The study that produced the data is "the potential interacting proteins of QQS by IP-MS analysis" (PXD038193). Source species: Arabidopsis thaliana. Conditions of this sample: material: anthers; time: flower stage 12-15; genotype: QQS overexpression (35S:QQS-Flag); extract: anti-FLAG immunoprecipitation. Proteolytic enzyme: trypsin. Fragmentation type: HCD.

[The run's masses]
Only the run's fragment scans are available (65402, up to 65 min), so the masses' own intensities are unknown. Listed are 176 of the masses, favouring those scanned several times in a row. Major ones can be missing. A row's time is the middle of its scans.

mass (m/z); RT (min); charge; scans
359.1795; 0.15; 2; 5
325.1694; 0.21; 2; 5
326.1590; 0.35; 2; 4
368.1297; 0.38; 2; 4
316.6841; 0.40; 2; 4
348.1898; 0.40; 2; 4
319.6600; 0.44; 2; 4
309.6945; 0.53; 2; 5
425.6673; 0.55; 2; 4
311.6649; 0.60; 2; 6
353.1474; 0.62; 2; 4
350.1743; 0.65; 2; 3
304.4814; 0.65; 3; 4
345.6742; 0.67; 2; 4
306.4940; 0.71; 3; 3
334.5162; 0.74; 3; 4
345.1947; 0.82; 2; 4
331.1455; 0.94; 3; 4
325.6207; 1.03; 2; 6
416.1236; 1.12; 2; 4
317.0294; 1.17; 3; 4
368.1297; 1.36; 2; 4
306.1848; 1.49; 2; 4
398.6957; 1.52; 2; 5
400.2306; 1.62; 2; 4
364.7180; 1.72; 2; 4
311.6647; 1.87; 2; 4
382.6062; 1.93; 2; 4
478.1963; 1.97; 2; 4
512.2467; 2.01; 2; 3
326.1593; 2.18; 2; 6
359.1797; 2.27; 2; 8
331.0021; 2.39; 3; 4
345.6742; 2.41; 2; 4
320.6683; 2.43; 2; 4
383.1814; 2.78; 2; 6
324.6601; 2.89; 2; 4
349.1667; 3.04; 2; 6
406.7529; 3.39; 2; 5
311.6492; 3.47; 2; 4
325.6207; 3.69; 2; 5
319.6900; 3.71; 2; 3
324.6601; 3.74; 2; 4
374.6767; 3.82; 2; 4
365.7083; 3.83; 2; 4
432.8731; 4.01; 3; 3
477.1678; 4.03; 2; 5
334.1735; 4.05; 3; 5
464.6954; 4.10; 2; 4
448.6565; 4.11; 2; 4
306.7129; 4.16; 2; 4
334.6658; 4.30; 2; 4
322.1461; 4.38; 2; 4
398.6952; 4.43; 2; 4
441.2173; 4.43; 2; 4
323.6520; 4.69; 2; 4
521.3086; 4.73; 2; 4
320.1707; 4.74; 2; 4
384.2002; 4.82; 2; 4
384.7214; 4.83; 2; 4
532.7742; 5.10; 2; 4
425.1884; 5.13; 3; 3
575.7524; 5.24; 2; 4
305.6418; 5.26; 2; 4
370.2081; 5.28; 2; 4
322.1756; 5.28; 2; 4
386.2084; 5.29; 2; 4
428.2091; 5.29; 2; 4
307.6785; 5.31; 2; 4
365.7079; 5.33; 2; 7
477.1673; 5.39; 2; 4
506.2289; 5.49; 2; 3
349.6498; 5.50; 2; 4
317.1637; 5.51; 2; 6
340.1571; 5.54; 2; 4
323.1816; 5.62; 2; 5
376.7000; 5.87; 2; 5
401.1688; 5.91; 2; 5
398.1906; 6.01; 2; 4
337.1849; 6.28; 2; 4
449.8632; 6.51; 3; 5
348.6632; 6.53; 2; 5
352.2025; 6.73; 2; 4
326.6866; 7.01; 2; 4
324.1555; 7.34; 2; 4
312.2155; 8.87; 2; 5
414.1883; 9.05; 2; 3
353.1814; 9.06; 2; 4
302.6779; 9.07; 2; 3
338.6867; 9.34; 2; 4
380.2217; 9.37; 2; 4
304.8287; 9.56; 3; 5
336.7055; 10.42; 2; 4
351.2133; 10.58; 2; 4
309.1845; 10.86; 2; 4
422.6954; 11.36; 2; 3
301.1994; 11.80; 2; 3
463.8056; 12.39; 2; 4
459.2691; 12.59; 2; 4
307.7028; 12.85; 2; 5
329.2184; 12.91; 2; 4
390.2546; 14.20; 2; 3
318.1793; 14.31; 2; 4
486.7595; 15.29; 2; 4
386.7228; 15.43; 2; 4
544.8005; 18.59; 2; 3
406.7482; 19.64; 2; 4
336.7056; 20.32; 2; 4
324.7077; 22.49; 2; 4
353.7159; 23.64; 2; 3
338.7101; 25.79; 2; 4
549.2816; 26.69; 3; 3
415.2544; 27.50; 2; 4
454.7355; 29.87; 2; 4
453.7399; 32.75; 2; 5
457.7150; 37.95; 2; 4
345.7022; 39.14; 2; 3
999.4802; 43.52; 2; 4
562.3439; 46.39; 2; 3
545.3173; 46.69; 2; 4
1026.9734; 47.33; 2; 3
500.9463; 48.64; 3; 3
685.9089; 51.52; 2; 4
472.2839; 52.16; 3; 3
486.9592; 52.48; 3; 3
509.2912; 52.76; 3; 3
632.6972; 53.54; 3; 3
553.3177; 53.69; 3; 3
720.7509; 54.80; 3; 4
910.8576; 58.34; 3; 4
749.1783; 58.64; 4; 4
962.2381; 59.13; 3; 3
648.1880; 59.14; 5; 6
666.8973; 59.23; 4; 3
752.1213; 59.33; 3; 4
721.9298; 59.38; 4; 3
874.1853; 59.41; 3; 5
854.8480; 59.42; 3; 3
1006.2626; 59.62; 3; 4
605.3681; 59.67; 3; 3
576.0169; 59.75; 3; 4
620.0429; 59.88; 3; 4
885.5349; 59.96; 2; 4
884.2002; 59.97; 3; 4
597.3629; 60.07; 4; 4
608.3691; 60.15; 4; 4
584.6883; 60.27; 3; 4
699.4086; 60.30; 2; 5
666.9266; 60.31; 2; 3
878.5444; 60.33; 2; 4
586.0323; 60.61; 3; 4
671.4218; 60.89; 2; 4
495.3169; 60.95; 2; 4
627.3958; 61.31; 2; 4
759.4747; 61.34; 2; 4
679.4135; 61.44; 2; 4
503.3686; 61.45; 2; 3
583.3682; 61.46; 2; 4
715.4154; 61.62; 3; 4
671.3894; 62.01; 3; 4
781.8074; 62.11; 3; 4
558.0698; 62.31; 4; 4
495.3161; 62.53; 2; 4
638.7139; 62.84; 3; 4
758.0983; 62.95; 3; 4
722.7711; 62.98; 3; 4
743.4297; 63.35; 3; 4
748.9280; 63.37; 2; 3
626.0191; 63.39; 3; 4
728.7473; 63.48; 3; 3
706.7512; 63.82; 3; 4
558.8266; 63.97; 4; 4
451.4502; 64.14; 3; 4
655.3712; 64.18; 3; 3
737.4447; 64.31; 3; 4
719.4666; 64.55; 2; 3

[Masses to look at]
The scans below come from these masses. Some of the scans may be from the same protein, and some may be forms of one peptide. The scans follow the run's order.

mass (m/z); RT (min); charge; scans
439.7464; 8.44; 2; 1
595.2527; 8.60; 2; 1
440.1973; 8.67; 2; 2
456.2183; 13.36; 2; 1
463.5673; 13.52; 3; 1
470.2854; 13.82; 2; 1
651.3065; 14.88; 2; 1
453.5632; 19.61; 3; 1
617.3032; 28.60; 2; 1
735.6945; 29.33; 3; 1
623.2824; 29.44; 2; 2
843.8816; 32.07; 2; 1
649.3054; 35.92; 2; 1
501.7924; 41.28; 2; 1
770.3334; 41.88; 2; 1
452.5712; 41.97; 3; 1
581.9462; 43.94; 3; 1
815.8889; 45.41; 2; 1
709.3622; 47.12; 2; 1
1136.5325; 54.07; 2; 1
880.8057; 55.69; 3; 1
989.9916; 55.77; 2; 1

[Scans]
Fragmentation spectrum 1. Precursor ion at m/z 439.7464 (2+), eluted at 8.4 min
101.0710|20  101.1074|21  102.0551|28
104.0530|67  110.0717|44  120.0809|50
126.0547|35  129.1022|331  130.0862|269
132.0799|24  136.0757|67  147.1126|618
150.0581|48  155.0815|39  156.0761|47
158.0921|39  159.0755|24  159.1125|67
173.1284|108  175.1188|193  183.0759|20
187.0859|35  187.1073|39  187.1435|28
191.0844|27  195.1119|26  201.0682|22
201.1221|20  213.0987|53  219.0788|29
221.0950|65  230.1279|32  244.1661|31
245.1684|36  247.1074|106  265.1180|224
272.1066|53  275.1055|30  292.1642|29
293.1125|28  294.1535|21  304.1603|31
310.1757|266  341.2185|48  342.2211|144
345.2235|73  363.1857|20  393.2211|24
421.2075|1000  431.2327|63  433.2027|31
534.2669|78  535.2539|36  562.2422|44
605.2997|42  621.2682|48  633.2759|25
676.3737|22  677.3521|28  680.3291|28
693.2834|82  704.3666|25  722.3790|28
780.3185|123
Peak annotations: 175.1188 [y1], 345.2235 [y3], 722.3790 [y6], 534.2669 [b4], 605.2997 [b5], 704.3666 [b6], 158.0921 [y1-NH3], 294.1535 [b5-H2O 2+], 676.3737 [a6], 431.2327 [prec-NH3 2+], 136.0757 [imm. Y]
Plausible peptides:
1. RYVDAVR (90%)
Probably co-isolated: VSMEEER (2+, m/z 440.20): 187.1073 [b2], 304.1603 [y2], 433.2027 [y3], 562.2422 [y4], 693.2834 [y5], 780.3185 [y6]

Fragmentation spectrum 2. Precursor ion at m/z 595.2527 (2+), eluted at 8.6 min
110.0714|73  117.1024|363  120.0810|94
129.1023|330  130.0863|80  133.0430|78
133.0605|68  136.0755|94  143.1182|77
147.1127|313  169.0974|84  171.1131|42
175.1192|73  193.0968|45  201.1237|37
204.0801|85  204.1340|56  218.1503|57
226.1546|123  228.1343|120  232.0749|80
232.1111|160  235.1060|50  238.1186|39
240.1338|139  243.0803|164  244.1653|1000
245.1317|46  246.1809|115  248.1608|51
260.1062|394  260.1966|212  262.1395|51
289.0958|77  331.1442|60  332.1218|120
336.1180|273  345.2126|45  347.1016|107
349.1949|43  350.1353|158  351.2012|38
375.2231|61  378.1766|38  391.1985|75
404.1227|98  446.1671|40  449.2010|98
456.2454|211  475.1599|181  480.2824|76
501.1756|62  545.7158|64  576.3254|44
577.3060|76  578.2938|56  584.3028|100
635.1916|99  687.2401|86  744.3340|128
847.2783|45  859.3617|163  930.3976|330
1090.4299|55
Peak annotations: 147.1127 [y1], 244.1653 [y2], 456.2454 [y4], 584.3028 [y6], 744.3340 [y7], 859.3617 [y8], 930.3976 [y9], 1090.4299 [y10], 545.7158 [y10 2+], 260.1062 [b2], 331.1442 [b3], 446.1671 [b4], 129.1023 [y1-H2O], 130.0863 [y1-NH3], 226.1546 [y2-H2O], 232.1111 [a2], 289.0958 [int C(+57.02)GA], 347.1016 [int C(+57.02)AD], 404.1227 [int ADC(+57.02)G], 133.0430 [imm. C(cam)]
Plausible peptides:
1. VC(+57.02)ADC(+57.02)GAPDPK (99%)

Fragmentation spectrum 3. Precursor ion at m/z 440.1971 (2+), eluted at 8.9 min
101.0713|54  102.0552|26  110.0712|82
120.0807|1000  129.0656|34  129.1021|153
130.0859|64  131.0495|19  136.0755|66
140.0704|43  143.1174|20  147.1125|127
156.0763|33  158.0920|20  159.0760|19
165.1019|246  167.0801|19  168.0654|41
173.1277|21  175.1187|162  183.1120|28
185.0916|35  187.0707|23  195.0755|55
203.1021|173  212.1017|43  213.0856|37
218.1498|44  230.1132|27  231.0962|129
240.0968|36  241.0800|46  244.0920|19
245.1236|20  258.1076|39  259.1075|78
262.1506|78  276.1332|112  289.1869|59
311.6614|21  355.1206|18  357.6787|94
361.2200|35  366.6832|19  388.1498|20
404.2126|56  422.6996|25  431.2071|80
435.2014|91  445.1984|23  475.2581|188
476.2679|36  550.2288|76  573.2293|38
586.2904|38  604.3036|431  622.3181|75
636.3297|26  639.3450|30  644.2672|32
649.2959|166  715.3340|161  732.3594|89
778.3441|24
Peak annotations: 175.1187 [y1], 435.2014 [y3], 550.2288 [y4], 649.2959 [y5], 778.3441 [y6], 231.0962 [b2], 158.0920 [y1-NH3], 213.0856 [b2-H2O], 203.1021 [a2], 102.0552 [imm. E]
Plausible peptides:
1. TEVDMER (99%)

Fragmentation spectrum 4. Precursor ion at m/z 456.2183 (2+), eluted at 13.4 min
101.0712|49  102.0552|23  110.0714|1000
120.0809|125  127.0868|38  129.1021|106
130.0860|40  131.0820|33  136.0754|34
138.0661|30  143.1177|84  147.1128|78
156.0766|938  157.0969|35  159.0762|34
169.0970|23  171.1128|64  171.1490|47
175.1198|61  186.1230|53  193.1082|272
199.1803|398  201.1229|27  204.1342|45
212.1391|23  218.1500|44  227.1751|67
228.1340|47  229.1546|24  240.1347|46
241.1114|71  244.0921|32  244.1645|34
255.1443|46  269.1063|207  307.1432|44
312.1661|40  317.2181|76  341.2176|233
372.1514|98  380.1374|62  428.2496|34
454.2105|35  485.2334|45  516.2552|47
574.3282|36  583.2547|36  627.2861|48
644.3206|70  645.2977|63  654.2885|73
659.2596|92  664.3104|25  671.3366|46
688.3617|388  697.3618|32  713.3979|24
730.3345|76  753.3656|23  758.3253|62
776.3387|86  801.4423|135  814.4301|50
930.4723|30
Peak annotations: 147.1128 [y1], 307.1432 [y2], 454.2105 [y3], 583.2547 [y4], 654.2885 [y5], 753.3656 [y6], 159.0762 [b2], 129.1021 [y1-H2O], 130.0860 [y1-NH3], 240.1347 [b3-H2O], 131.0820 [a2], 102.0552 [imm. E], 120.0809 [imm. F]
Plausible peptides:
1. GTVAEFC(+57.02)K (90%)

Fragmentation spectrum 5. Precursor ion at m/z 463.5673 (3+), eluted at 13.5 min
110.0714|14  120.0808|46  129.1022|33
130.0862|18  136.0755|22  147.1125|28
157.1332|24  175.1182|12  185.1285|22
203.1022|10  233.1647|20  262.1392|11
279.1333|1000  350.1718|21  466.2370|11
Peak annotations: 147.1125 [y1], 466.2370 [y8 2+], 129.1022 [y1-H2O], 130.0862 [y1-NH3], 110.0714 [imm. H]
Plausible peptides:
1. EGSAILMHTSSQK (60%)
2. anything else (40%)

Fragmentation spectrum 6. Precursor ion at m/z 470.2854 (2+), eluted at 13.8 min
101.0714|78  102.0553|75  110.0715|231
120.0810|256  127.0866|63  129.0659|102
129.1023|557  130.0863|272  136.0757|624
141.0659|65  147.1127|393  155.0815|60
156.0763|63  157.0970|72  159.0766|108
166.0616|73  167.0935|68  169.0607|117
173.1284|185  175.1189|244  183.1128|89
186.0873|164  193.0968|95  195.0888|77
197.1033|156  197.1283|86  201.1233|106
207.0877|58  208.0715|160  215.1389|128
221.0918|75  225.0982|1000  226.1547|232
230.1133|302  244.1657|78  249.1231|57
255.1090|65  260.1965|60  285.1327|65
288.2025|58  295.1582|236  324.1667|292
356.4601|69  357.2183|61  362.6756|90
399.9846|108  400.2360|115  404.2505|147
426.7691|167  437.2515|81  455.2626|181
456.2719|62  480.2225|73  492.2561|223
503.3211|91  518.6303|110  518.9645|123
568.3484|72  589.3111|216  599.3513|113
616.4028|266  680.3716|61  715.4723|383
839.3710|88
Peak annotations: 147.1127 [y1], 260.1965 [y2], 404.2505 [y4], 503.3211 [y5], 616.4028 [y6], 715.4723 [y7], 426.7691 [y8 2+], 225.0982 [b2], 324.1667 [b3], 437.2515 [b4], 680.3716 [b7], 129.1023 [y1-H2O], 130.0863 [y1-NH3], 207.0877 [b2-H2O], 197.1033 [a2], 110.0715 [imm. H]
Plausible peptides:
1. SHVLVSGIK (99%)

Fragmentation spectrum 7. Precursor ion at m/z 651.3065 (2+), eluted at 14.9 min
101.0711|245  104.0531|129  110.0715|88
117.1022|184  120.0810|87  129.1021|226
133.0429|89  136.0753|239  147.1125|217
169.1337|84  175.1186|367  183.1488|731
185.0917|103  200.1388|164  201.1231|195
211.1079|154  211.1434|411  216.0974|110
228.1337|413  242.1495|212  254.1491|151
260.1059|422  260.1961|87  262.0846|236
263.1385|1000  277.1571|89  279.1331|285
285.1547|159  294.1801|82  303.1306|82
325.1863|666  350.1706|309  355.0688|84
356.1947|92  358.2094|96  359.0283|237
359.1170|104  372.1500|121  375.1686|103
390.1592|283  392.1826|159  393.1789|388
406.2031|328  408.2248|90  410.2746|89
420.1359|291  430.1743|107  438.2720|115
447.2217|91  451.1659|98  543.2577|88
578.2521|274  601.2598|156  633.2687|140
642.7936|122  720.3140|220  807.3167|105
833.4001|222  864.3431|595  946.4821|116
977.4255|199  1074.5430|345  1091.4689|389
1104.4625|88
Peak annotations: 175.1186 [y1], 406.2031 [y4], 578.2521 [y6], 807.3167 [y8], 864.3431 [y9], 977.4255 [y10], 1091.4689 [y11], 211.1434 [b2], 325.1863 [b3], 438.2720 [b4], 183.1488 [a2], 410.2746 [a4], 642.7936 [prec-NH3 2+], 285.1547 [int NLG]
Plausible peptides:
1. PLNLGNDGDGSSR (99%)

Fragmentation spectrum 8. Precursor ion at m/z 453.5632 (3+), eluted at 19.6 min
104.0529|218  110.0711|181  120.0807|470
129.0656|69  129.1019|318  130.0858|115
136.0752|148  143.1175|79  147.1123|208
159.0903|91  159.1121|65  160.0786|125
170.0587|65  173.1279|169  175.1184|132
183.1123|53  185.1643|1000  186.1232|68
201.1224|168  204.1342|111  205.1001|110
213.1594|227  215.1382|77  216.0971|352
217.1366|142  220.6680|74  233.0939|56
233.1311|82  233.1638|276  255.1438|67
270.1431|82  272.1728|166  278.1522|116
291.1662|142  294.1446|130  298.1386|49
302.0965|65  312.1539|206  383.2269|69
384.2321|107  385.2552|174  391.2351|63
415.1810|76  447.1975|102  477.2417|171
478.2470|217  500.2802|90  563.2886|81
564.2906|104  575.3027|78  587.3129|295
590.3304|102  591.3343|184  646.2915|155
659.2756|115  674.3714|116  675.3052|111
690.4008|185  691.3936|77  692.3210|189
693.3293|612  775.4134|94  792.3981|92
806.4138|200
Peak annotations: 175.1184 [y1], 272.1728 [y2], 385.2552 [y3], 500.2802 [y4], 587.3129 [y5], 659.2756 [b6], 255.1438 [y2-NH3]
Plausible peptides:
1. KPGEC(+57.02)SLSDLPR (90%)

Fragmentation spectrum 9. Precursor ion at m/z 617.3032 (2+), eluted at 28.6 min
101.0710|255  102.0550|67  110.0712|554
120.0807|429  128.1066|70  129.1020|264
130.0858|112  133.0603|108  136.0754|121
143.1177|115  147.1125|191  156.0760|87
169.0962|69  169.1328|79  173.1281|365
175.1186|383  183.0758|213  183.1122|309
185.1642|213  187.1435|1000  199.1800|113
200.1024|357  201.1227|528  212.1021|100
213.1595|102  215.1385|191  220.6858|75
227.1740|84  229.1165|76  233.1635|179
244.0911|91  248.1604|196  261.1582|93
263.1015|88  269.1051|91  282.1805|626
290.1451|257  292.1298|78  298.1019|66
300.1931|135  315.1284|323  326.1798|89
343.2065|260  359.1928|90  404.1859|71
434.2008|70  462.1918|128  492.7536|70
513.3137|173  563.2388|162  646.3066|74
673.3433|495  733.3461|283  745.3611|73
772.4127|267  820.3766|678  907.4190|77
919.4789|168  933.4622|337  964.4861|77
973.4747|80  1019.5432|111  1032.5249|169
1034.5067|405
Peak annotations: 175.1186 [y1], 343.2065 [y3], 513.3137 [y5], 673.3433 [y6], 772.4127 [y7], 919.4789 [y8], 1034.5067 [y9], 200.1024 [b2], 315.1284 [b3], 326.1798 [y3-NH3], 183.0758 [b2-NH3], 298.1019 [b3-NH3], 282.1805 [int LPA], 101.0710 [imm. Q], 120.0807 [imm. F]
Plausible peptides:
1. AQDFVC(+57.02)GLPAR (99%)
Probably co-isolated: VTVISGLTGDDR (2+, m/z 616.83): 201.1227 [b2], 290.1451 [y2], 300.1931 [b3], 462.1918 [y4], 563.2388 [y5], 733.3461 [y7], 820.3766 [y8], 933.4622 [y9], 1032.5249 [y10]

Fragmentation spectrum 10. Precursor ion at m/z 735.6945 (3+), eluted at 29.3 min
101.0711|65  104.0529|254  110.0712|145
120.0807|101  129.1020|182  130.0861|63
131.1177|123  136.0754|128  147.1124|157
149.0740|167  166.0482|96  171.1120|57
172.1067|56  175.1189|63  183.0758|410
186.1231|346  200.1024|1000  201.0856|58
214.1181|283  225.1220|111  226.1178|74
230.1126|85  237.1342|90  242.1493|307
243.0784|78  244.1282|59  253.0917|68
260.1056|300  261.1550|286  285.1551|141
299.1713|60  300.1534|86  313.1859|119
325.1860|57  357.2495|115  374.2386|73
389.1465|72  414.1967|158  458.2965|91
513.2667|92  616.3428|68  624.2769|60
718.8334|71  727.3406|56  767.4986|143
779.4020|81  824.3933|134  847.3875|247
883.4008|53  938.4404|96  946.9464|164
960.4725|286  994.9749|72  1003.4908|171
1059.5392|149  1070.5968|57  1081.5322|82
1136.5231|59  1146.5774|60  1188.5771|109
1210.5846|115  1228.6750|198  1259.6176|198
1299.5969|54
Peak annotations: 147.1124 [y1], 261.1550 [y2], 374.2386 [y3], 616.3428 [y6], 779.4020 [y7], 1136.5231 [y10], 1299.5969 [y11], 718.8334 [y12 2+], 946.9464 [y17 2+], 1003.4908 [y18 2+], 200.1024 [b2], 313.1859 [b3], 129.1020 [y1-H2O], 130.0861 [y1-NH3], 244.1282 [y2-NH3], 938.4404 [y17-NH3 2+], 994.9749 [y18-NH3 2+], 183.0758 [b2-NH3], 172.1067 [a2], 230.1126 [int GAT], 242.1493 [int LGA], 299.1713 [int QLG], 101.0711 [imm. Q], 110.0712 [imm. H], 136.0754 [imm. Y]
Plausible peptides:
1. AQLGATLNHYNNEYGNAINK (99%)

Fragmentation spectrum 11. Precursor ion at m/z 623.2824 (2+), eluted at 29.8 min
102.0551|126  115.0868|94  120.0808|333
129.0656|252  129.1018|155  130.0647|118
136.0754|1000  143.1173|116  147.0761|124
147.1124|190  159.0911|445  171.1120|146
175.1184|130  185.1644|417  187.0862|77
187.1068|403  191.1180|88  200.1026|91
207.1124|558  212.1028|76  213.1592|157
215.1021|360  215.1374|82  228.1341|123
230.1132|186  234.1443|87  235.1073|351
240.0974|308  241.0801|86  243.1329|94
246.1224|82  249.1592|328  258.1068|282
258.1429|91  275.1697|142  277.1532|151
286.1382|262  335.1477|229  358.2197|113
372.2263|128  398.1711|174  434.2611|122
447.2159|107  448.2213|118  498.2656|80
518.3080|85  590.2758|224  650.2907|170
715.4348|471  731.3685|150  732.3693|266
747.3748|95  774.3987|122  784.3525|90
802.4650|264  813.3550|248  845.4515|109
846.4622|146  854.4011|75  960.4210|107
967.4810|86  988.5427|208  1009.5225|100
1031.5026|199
Peak annotations: 175.1184 [y1], 335.1477 [y2], 650.2907 [y5], 813.3550 [y6], 960.4210 [y7], 215.1021 [b2], 286.1382 [b3], 398.1711 [y6-H2O 2+], 187.1068 [a2], 258.1429 [a3], 120.0808 [imm. F], 136.0754 [imm. Y]
Plausible peptides:
1. DVAFYTVDC(+57.02)R (99%)

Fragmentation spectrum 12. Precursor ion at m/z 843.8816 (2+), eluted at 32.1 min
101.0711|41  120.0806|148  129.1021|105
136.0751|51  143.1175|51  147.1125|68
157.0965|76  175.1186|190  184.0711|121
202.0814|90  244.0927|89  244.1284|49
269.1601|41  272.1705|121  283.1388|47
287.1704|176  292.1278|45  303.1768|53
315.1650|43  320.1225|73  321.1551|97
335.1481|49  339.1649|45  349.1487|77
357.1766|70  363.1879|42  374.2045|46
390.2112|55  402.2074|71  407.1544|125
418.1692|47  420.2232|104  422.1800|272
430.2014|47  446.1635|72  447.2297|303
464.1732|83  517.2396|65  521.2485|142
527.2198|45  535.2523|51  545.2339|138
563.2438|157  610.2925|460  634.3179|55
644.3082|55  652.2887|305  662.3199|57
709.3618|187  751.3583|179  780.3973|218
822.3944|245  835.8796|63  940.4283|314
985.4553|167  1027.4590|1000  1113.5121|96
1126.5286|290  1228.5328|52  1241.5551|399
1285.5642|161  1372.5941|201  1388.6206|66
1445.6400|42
Peak annotations: 175.1186 [y1], 335.1481 [y2], 422.1800 [y3], 521.2485 [y4], 652.2887 [y5], 751.3583 [y6], 822.3944 [y7], 985.4553 [y8], 1113.5121 [y9], 1228.5328 [y10], 1285.5642 [y11], 1372.5941 [y12], 202.0814 [b3], 315.1650 [b4], 184.0711 [b3-H2O], 287.1704 [a4], 407.1544 [int DQY], 464.1732 [int GDQY], 101.0711 [imm. Q], 136.0751 [imm. Y]
Plausible peptides:
1. GSGLSGDQYAVMVSC(+57.02)R (99%)

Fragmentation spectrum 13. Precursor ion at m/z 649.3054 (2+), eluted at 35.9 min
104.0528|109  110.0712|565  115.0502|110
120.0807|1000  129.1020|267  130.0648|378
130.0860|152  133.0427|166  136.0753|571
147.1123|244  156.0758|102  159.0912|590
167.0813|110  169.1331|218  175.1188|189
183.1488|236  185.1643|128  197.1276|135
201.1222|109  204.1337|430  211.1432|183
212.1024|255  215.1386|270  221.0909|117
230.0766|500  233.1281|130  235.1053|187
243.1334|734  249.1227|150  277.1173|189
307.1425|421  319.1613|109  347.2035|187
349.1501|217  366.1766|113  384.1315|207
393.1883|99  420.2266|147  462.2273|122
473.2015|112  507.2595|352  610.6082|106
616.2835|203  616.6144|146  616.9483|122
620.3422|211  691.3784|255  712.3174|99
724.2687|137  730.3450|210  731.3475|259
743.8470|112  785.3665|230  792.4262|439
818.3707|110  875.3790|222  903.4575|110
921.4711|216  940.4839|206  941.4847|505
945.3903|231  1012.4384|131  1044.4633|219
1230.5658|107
Peak annotations: 147.1123 [y1], 307.1425 [y2], 420.2266 [y3], 507.2595 [y4], 620.3422 [y5], 691.3784 [y6], 792.4262 [y7], 921.4711 [y8], 115.0502 [b2], 230.0766 [b3], 129.1020 [y1-H2O], 130.0860 [y1-NH3], 903.4575 [y8-H2O], 120.0807 [imm. F], 133.0427 [imm. C(cam)]
Plausible peptides:
1. GGDFETALSLC(+57.02)K (99%)
Probably co-isolated: MDHPENWDSPYTLHYTEYDGK (4+, m/z 650.27): 204.1337 [y2], 319.1613 [y3], 384.1315 [b3], 712.3174 [y6], 724.2687 [b6], 875.3790 [y7], 1012.4384 [y8]

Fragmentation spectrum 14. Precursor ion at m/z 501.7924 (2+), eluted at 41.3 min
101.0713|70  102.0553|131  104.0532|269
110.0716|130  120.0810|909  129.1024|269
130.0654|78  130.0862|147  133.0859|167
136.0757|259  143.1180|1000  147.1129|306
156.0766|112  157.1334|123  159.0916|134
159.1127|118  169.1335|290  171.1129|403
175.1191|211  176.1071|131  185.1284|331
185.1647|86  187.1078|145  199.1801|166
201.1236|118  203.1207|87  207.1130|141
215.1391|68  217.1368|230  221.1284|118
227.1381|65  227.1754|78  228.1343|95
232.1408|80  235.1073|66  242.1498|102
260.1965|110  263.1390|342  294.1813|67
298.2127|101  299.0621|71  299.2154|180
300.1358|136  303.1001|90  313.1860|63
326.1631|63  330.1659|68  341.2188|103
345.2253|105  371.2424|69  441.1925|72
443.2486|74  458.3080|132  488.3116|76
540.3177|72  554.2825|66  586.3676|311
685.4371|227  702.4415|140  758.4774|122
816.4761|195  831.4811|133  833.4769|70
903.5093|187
Peak annotations: 175.1191 [y1], 232.1408 [y2], 345.2253 [y3], 458.3080 [y4], 586.3676 [y5], 685.4371 [y6], 816.4761 [y7], 903.5093 [y8], 187.1078 [b2], 443.2486 [y8-H2O 2+], 300.1358 [b3-H2O], 159.1127 [a2], 341.2188 [int VQL], 101.0713 [imm. Q], 104.0532 [imm. M]
Plausible peptides:
1. VSMVQLLGR (99%)

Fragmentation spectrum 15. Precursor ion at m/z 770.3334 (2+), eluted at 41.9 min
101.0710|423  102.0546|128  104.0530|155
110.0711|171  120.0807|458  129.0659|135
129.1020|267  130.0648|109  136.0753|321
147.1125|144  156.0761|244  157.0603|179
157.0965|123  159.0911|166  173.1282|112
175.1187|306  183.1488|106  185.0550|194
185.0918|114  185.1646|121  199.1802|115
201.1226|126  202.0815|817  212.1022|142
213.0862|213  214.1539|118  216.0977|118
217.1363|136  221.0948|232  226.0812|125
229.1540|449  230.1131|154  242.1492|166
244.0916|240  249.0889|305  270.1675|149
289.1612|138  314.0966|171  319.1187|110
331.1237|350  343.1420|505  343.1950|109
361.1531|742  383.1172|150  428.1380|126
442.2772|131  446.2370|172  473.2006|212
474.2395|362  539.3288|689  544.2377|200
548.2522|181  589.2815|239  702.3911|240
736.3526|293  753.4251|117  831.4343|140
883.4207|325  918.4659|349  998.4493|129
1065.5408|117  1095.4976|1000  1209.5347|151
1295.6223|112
Peak annotations: 175.1187 [y1], 289.1612 [y2], 589.2815 [y4], 736.3526 [y5], 883.4207 [y6], 998.4493 [y7], 1095.4976 [y8], 548.2522 [y8 2+], 1209.5347 [y9], 202.0815 [b2], 331.1237 [b3], 185.0550 [b2-NH3], 314.0966 [b3-NH3], 428.1380 [b4-NH3], 102.0546 [imm. E], 120.0807 [imm. F], 159.0911 [imm. W]
Plausible peptides:
1. SNENPDFFNWNR (99%)

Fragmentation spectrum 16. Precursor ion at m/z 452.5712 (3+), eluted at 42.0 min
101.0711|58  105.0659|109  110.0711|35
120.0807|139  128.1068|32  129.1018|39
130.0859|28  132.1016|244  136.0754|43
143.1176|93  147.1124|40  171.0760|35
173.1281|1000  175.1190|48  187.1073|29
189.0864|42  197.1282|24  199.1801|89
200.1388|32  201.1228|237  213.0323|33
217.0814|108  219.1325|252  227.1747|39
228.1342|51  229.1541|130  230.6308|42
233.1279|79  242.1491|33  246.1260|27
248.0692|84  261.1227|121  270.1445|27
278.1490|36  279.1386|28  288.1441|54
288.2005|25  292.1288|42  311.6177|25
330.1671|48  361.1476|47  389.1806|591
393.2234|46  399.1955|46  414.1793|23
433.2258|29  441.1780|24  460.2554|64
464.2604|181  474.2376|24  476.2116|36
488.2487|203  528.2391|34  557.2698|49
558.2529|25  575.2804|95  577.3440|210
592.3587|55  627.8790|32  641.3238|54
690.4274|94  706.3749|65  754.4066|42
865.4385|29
Peak annotations: 147.1124 [y1], 399.1955 [y3], 528.2391 [y4], 641.3238 [y5], 754.4066 [y6], 248.0692 [b2], 474.2376 [b4], 129.1018 [y1-H2O], 130.0859 [y1-NH3], 865.4385 [y7-NH3], 433.2258 [y7-NH3 2+], 101.0711 [imm. Q], 110.0711 [imm. H]
Plausible peptides:
1. SC(+57.02)IIQILEHDK (90%)

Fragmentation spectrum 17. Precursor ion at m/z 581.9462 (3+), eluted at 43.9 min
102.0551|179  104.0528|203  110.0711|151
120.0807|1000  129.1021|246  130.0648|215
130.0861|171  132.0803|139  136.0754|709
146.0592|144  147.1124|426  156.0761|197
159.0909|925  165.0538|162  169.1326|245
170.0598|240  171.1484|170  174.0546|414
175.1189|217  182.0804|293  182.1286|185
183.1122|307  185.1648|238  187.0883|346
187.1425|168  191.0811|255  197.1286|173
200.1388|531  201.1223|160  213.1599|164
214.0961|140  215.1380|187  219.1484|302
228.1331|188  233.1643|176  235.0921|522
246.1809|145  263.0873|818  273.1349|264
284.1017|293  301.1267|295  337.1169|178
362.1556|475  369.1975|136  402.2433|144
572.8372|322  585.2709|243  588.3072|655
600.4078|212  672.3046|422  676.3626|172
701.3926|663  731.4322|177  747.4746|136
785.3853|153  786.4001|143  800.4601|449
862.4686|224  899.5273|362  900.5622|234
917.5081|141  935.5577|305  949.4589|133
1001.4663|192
Peak annotations: 175.1189 [y1], 369.1975 [y3], 585.2709 [y5], 672.3046 [y6], 785.3853 [y7], 1001.4663 [y9], 301.1267 [b2], 284.1017 [b2-NH3], 273.1349 [a2], 102.0551 [imm. E], 110.0711 [imm. H], 159.0909 [imm. W]
Plausible peptides:
1. WNVETLTDLSSEGHR (99%)
Probably co-isolated: MMVVLGELGGR (2+, m/z 581.31): 263.0873 [b2], 362.1556 [b3], 402.2433 [y4], 588.3072 [y6], 701.3926 [y7], 800.4601 [y8], 899.5273 [y9]

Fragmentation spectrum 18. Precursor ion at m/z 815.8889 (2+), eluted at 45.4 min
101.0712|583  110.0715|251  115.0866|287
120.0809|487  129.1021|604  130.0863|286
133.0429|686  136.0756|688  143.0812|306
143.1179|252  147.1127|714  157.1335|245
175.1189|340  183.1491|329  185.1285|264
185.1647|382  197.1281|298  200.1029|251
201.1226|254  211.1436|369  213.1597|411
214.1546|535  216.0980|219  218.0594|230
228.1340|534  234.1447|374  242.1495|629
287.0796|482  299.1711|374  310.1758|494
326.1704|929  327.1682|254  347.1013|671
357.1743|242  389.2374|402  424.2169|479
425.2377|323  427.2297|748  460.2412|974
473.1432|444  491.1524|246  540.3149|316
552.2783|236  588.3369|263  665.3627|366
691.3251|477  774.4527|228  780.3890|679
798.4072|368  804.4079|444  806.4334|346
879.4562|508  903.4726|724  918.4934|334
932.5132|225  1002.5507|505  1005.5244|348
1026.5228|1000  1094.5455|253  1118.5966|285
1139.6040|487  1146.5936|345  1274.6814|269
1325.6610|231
Peak annotations: 147.1127 [y1], 310.1758 [y2], 424.2169 [y3], 552.2783 [y4], 665.3627 [y5], 780.3890 [y6], 879.4562 [y7], 1026.5228 [y8], 1139.6040 [y9], 1325.6610 [y11], 491.1524 [b5], 129.1021 [y1-H2O], 130.0863 [y1-NH3], 287.0796 [b3-H2O], 473.1432 [b5-H2O], 347.1013 [int C(+57.02)GE], 357.1743 [int DLQ], 101.0712 [imm. Q], 120.0809 [imm. F], 133.0429 [imm. C(cam)], 136.0756 [imm. Y]
Plausible peptides:
1. GSC(+57.02)GEIFVDLQNYK as its M+1 isotope (99%)

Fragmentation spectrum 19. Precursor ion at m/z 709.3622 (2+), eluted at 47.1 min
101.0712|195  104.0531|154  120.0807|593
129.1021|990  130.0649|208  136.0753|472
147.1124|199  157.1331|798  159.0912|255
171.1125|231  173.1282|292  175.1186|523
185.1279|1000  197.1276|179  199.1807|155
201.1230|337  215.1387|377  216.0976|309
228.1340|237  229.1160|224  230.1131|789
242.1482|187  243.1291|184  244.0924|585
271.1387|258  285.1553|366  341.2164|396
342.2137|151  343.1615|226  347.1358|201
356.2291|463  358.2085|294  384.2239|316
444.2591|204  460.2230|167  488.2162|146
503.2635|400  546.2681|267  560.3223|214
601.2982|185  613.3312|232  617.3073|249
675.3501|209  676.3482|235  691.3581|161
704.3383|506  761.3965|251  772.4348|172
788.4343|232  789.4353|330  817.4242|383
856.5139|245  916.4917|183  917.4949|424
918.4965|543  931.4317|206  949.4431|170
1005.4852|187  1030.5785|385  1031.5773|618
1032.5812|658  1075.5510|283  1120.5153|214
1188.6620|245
Peak annotations: 230.1131 [y2], 358.2085 [y3], 546.2681 [y5], 617.3073 [y6], 704.3383 [y7], 817.4242 [y8], 1005.4852 [y10], 1120.5153 [y11], 185.1279 [b2], 601.2982 [b6], 931.4317 [y9-NH3], 157.1331 [a2], 216.0976 [int SAG], 347.1358 [int SAGM], 104.0531 [imm. M]
Plausible peptides:
1. ALLDGMLSAGMKPN (99%)

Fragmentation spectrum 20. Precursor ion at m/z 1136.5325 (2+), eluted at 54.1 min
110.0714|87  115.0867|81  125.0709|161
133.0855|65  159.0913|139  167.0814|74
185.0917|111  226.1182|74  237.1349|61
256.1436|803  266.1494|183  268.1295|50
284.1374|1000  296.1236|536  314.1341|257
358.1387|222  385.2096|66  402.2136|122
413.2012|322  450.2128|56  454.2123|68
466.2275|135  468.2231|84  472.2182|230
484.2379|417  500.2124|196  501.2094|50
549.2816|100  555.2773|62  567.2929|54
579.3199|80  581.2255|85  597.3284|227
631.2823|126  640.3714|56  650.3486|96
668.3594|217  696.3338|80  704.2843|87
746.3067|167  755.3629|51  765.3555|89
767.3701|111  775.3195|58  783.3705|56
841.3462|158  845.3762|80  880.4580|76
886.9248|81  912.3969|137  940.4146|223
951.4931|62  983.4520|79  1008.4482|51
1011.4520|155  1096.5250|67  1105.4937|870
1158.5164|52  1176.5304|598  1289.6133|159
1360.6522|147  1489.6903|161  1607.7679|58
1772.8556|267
Peak annotations: 402.2136 [y3], 631.2823 [y5], 746.3067 [y6], 845.3762 [y7], 1008.4482 [y8], 1105.4937 [y9], 1176.5304 [y10], 1289.6133 [y11], 1360.6522 [y12], 1489.6903 [y13], 1772.8556 [y16], 886.9248 [y16 2+], 314.1341 [b3], 500.2124 [b4], 783.3705 [b7], 912.3969 [b8], 983.4520 [b9], 1096.5250 [b10], 1158.5164 [y10-H2O], 296.1236 [b3-H2O], 765.3555 [b7-H2O], 472.2182 [a4], 167.0814 [int PS-H2O], 185.0917 [int PS], 237.1349 [int HV], 256.1436 [int PW-CO], 284.1374 [int PW], 385.2096 [int EAIA], 413.2012 [int PSVE], 468.2231 [int PWPS], 484.2379 [int PSVEA], 567.2929 [int PWPSV], 696.3338 [int PWPSVE], 704.2843 [int PYVDND], 110.0714 [imm. H], 159.0913 [imm. W]
Plausible peptides:
1. DTPWPSVEAIAPYVDNDHVF (99%)

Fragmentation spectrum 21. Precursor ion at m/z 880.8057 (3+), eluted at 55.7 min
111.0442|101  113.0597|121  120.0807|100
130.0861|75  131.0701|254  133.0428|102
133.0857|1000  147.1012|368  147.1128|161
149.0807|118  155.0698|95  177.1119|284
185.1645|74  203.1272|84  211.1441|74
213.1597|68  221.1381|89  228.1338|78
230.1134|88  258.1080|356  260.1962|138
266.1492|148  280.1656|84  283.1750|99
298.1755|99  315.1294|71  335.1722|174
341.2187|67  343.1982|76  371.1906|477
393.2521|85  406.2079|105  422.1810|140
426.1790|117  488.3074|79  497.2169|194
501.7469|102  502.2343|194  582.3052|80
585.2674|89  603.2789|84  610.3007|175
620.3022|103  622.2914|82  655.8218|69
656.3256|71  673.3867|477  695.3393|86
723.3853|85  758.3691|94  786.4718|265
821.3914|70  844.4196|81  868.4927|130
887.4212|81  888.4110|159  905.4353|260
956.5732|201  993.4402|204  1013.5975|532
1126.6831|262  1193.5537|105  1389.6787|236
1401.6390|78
Peak annotations: 147.1128 [y1], 260.1962 [y2], 488.3074 [y4], 673.3867 [y6], 786.4718 [y7], 956.5732 [y9], 1013.5975 [y10], 1126.6831 [y11], 868.4927 [y17 2+], 213.1597 [b2], 758.3691 [b7], 905.4353 [b8], 1401.6390 [b13], 130.0861 [y1-NH3], 887.4212 [b8-H2O], 888.4110 [b8-NH3], 185.1645 [a2], 228.1338 [int IGG], 266.1492 [int PPA], 315.1294 [int GQE], 341.2187 [int IIGG], 426.1790 [int PPAC(+57.02)], 497.2169 [int PPAC(+57.02)A], 610.3007 [int PPAC(+57.02)AI], 120.0807 [imm. F], 133.0428 [imm. C(cam)]
Plausible peptides:
1. LVSNNTEFPPAC(+57.02)AIIGGILGQEVIK (99%)

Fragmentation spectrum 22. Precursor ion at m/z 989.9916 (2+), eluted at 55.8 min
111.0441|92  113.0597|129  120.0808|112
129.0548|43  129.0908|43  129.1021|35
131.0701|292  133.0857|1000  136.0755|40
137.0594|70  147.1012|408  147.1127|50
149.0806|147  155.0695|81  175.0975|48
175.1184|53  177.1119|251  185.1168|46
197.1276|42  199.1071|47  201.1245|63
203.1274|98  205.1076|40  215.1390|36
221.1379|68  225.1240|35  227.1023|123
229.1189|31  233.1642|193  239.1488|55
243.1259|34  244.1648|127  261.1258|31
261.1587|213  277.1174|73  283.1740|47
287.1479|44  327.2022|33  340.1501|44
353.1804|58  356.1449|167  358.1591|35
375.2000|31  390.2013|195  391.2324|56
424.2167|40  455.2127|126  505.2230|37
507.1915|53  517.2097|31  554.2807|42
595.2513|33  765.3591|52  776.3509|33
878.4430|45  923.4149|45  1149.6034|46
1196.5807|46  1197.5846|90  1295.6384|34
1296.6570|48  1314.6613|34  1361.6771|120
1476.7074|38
Peak annotations: 147.1127 [y1], 595.2513 [y5], 765.3591 [y7], 878.4430 [y8], 1149.6034 [y11], 1361.6771 [y13], 1476.7074 [y14], 261.1587 [b2], 390.2013 [b3], 129.1021 [y1-H2O], 261.1258 [y2-NH3], 507.1915 [y4-NH3], 233.1642 [a2], 120.0808 [imm. F]
Plausible peptides:
1. LFEIDPDGTILGLADMMK (90%)

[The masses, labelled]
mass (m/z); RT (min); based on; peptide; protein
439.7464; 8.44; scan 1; RYVDAVR; Eukaryotic translation initiation factor 3 subunit L (Q8H152)
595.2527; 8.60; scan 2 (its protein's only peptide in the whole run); VC(+57.02)ADC(+57.02)GAPDPK; AGD12 (rests on one peptide)
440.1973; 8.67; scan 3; TEVDMER; ANN2
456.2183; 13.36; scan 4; GTVAEFC(+57.02)K; SAE1B-1 (or a close relative)
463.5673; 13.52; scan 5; EGSAILMHTSSQK (uncertain); RH3, if the peptide is right
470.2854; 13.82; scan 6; SHVLVSGIK; SAE1B-1
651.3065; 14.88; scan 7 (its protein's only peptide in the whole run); PLNLGNDGDGSSR; glucose-6-phosphate 1-epimerase (Q9SS96) (rests on one peptide)
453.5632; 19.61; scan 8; KPGEC(+57.02)SLSDLPR; SAE1B-1
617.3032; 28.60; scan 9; AQDFVC(+57.02)GLPAR; S-ACP-DES5
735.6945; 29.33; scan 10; AQLGATLNHYNNEYGNAINK; ANN2
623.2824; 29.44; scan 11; DVAFYTVDC(+57.02)R; SAE1B-1
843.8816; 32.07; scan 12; GSGLSGDQYAVMVSC(+57.02)R; Uncharacterized protein (A0A5S9XD64)
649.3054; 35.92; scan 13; GGDFETALSLC(+57.02)K; PPR336
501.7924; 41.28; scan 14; VSMVQLLGR; Cytidyltransferase-like domain-containing protein (A0A178VYM8)
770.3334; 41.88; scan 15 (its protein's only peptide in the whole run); SNENPDFFNWNR; PAE3 (rests on one peptide)
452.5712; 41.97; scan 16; SC(+57.02)IIQILEHDK; Eukaryotic translation initiation factor 3 subunit L (Q8H152)
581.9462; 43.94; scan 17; WNVETLTDLSSEGHR; S-ACP-DES5
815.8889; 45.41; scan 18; GSC(+57.02)GEIFVDLQNYK as its M+1 isotope; SAE1B-1
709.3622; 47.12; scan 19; ALLDGMLSAGMKPN; PPR336
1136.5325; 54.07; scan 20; DTPWPSVEAIAPYVDNDHVF; Eukaryotic translation initiation factor 3 subunit L (Q8H152)
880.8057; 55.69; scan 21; LVSNNTEFPPAC(+57.02)AIIGGILGQEVIK; SAE1B-1
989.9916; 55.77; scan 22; LFEIDPDGTILGLADMMK; S-ACP-DES5

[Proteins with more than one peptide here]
- Scans 1, 16 and 20: 3 peptides of Eukaryotic translation initiation factor 3 subunit L (Q8H152). These scans cover residues 64-83, 189-199 and 281-287 of its 514 residues.
- Scans 3 and 10: 2 peptides of Annexin D2 (ANN2, Q9XEE2). These scans cover residues 199-218 and 273-279 of its 317 residues.
- Scans 4, 6, 8, 11, 18 and 21: 6 peptides of SUMO-activating enzyme subunit 1B-1 (SAE1B-1, P0DI12). These scans cover residues 32-48, 150-173, 227-238 and 265-289 of its 320 residues. 1 of the peptides could also come from a close relative.
- Scans 9, 17 and 22: 3 peptides of Stearoyl-[acyl-carrier-protein] 9-desaturase 5, chloroplastic (S-ACP-DES5, Q9M879). These scans cover residues 275-292 and 340-365 of its 396 residues.
- Scans 13 and 19: 2 peptides of Small ribosomal subunit protein mS86 (rPPR1) (PPR336, Q8LE47). These scans cover residues 278-291 and 340-351 of its 408 residues.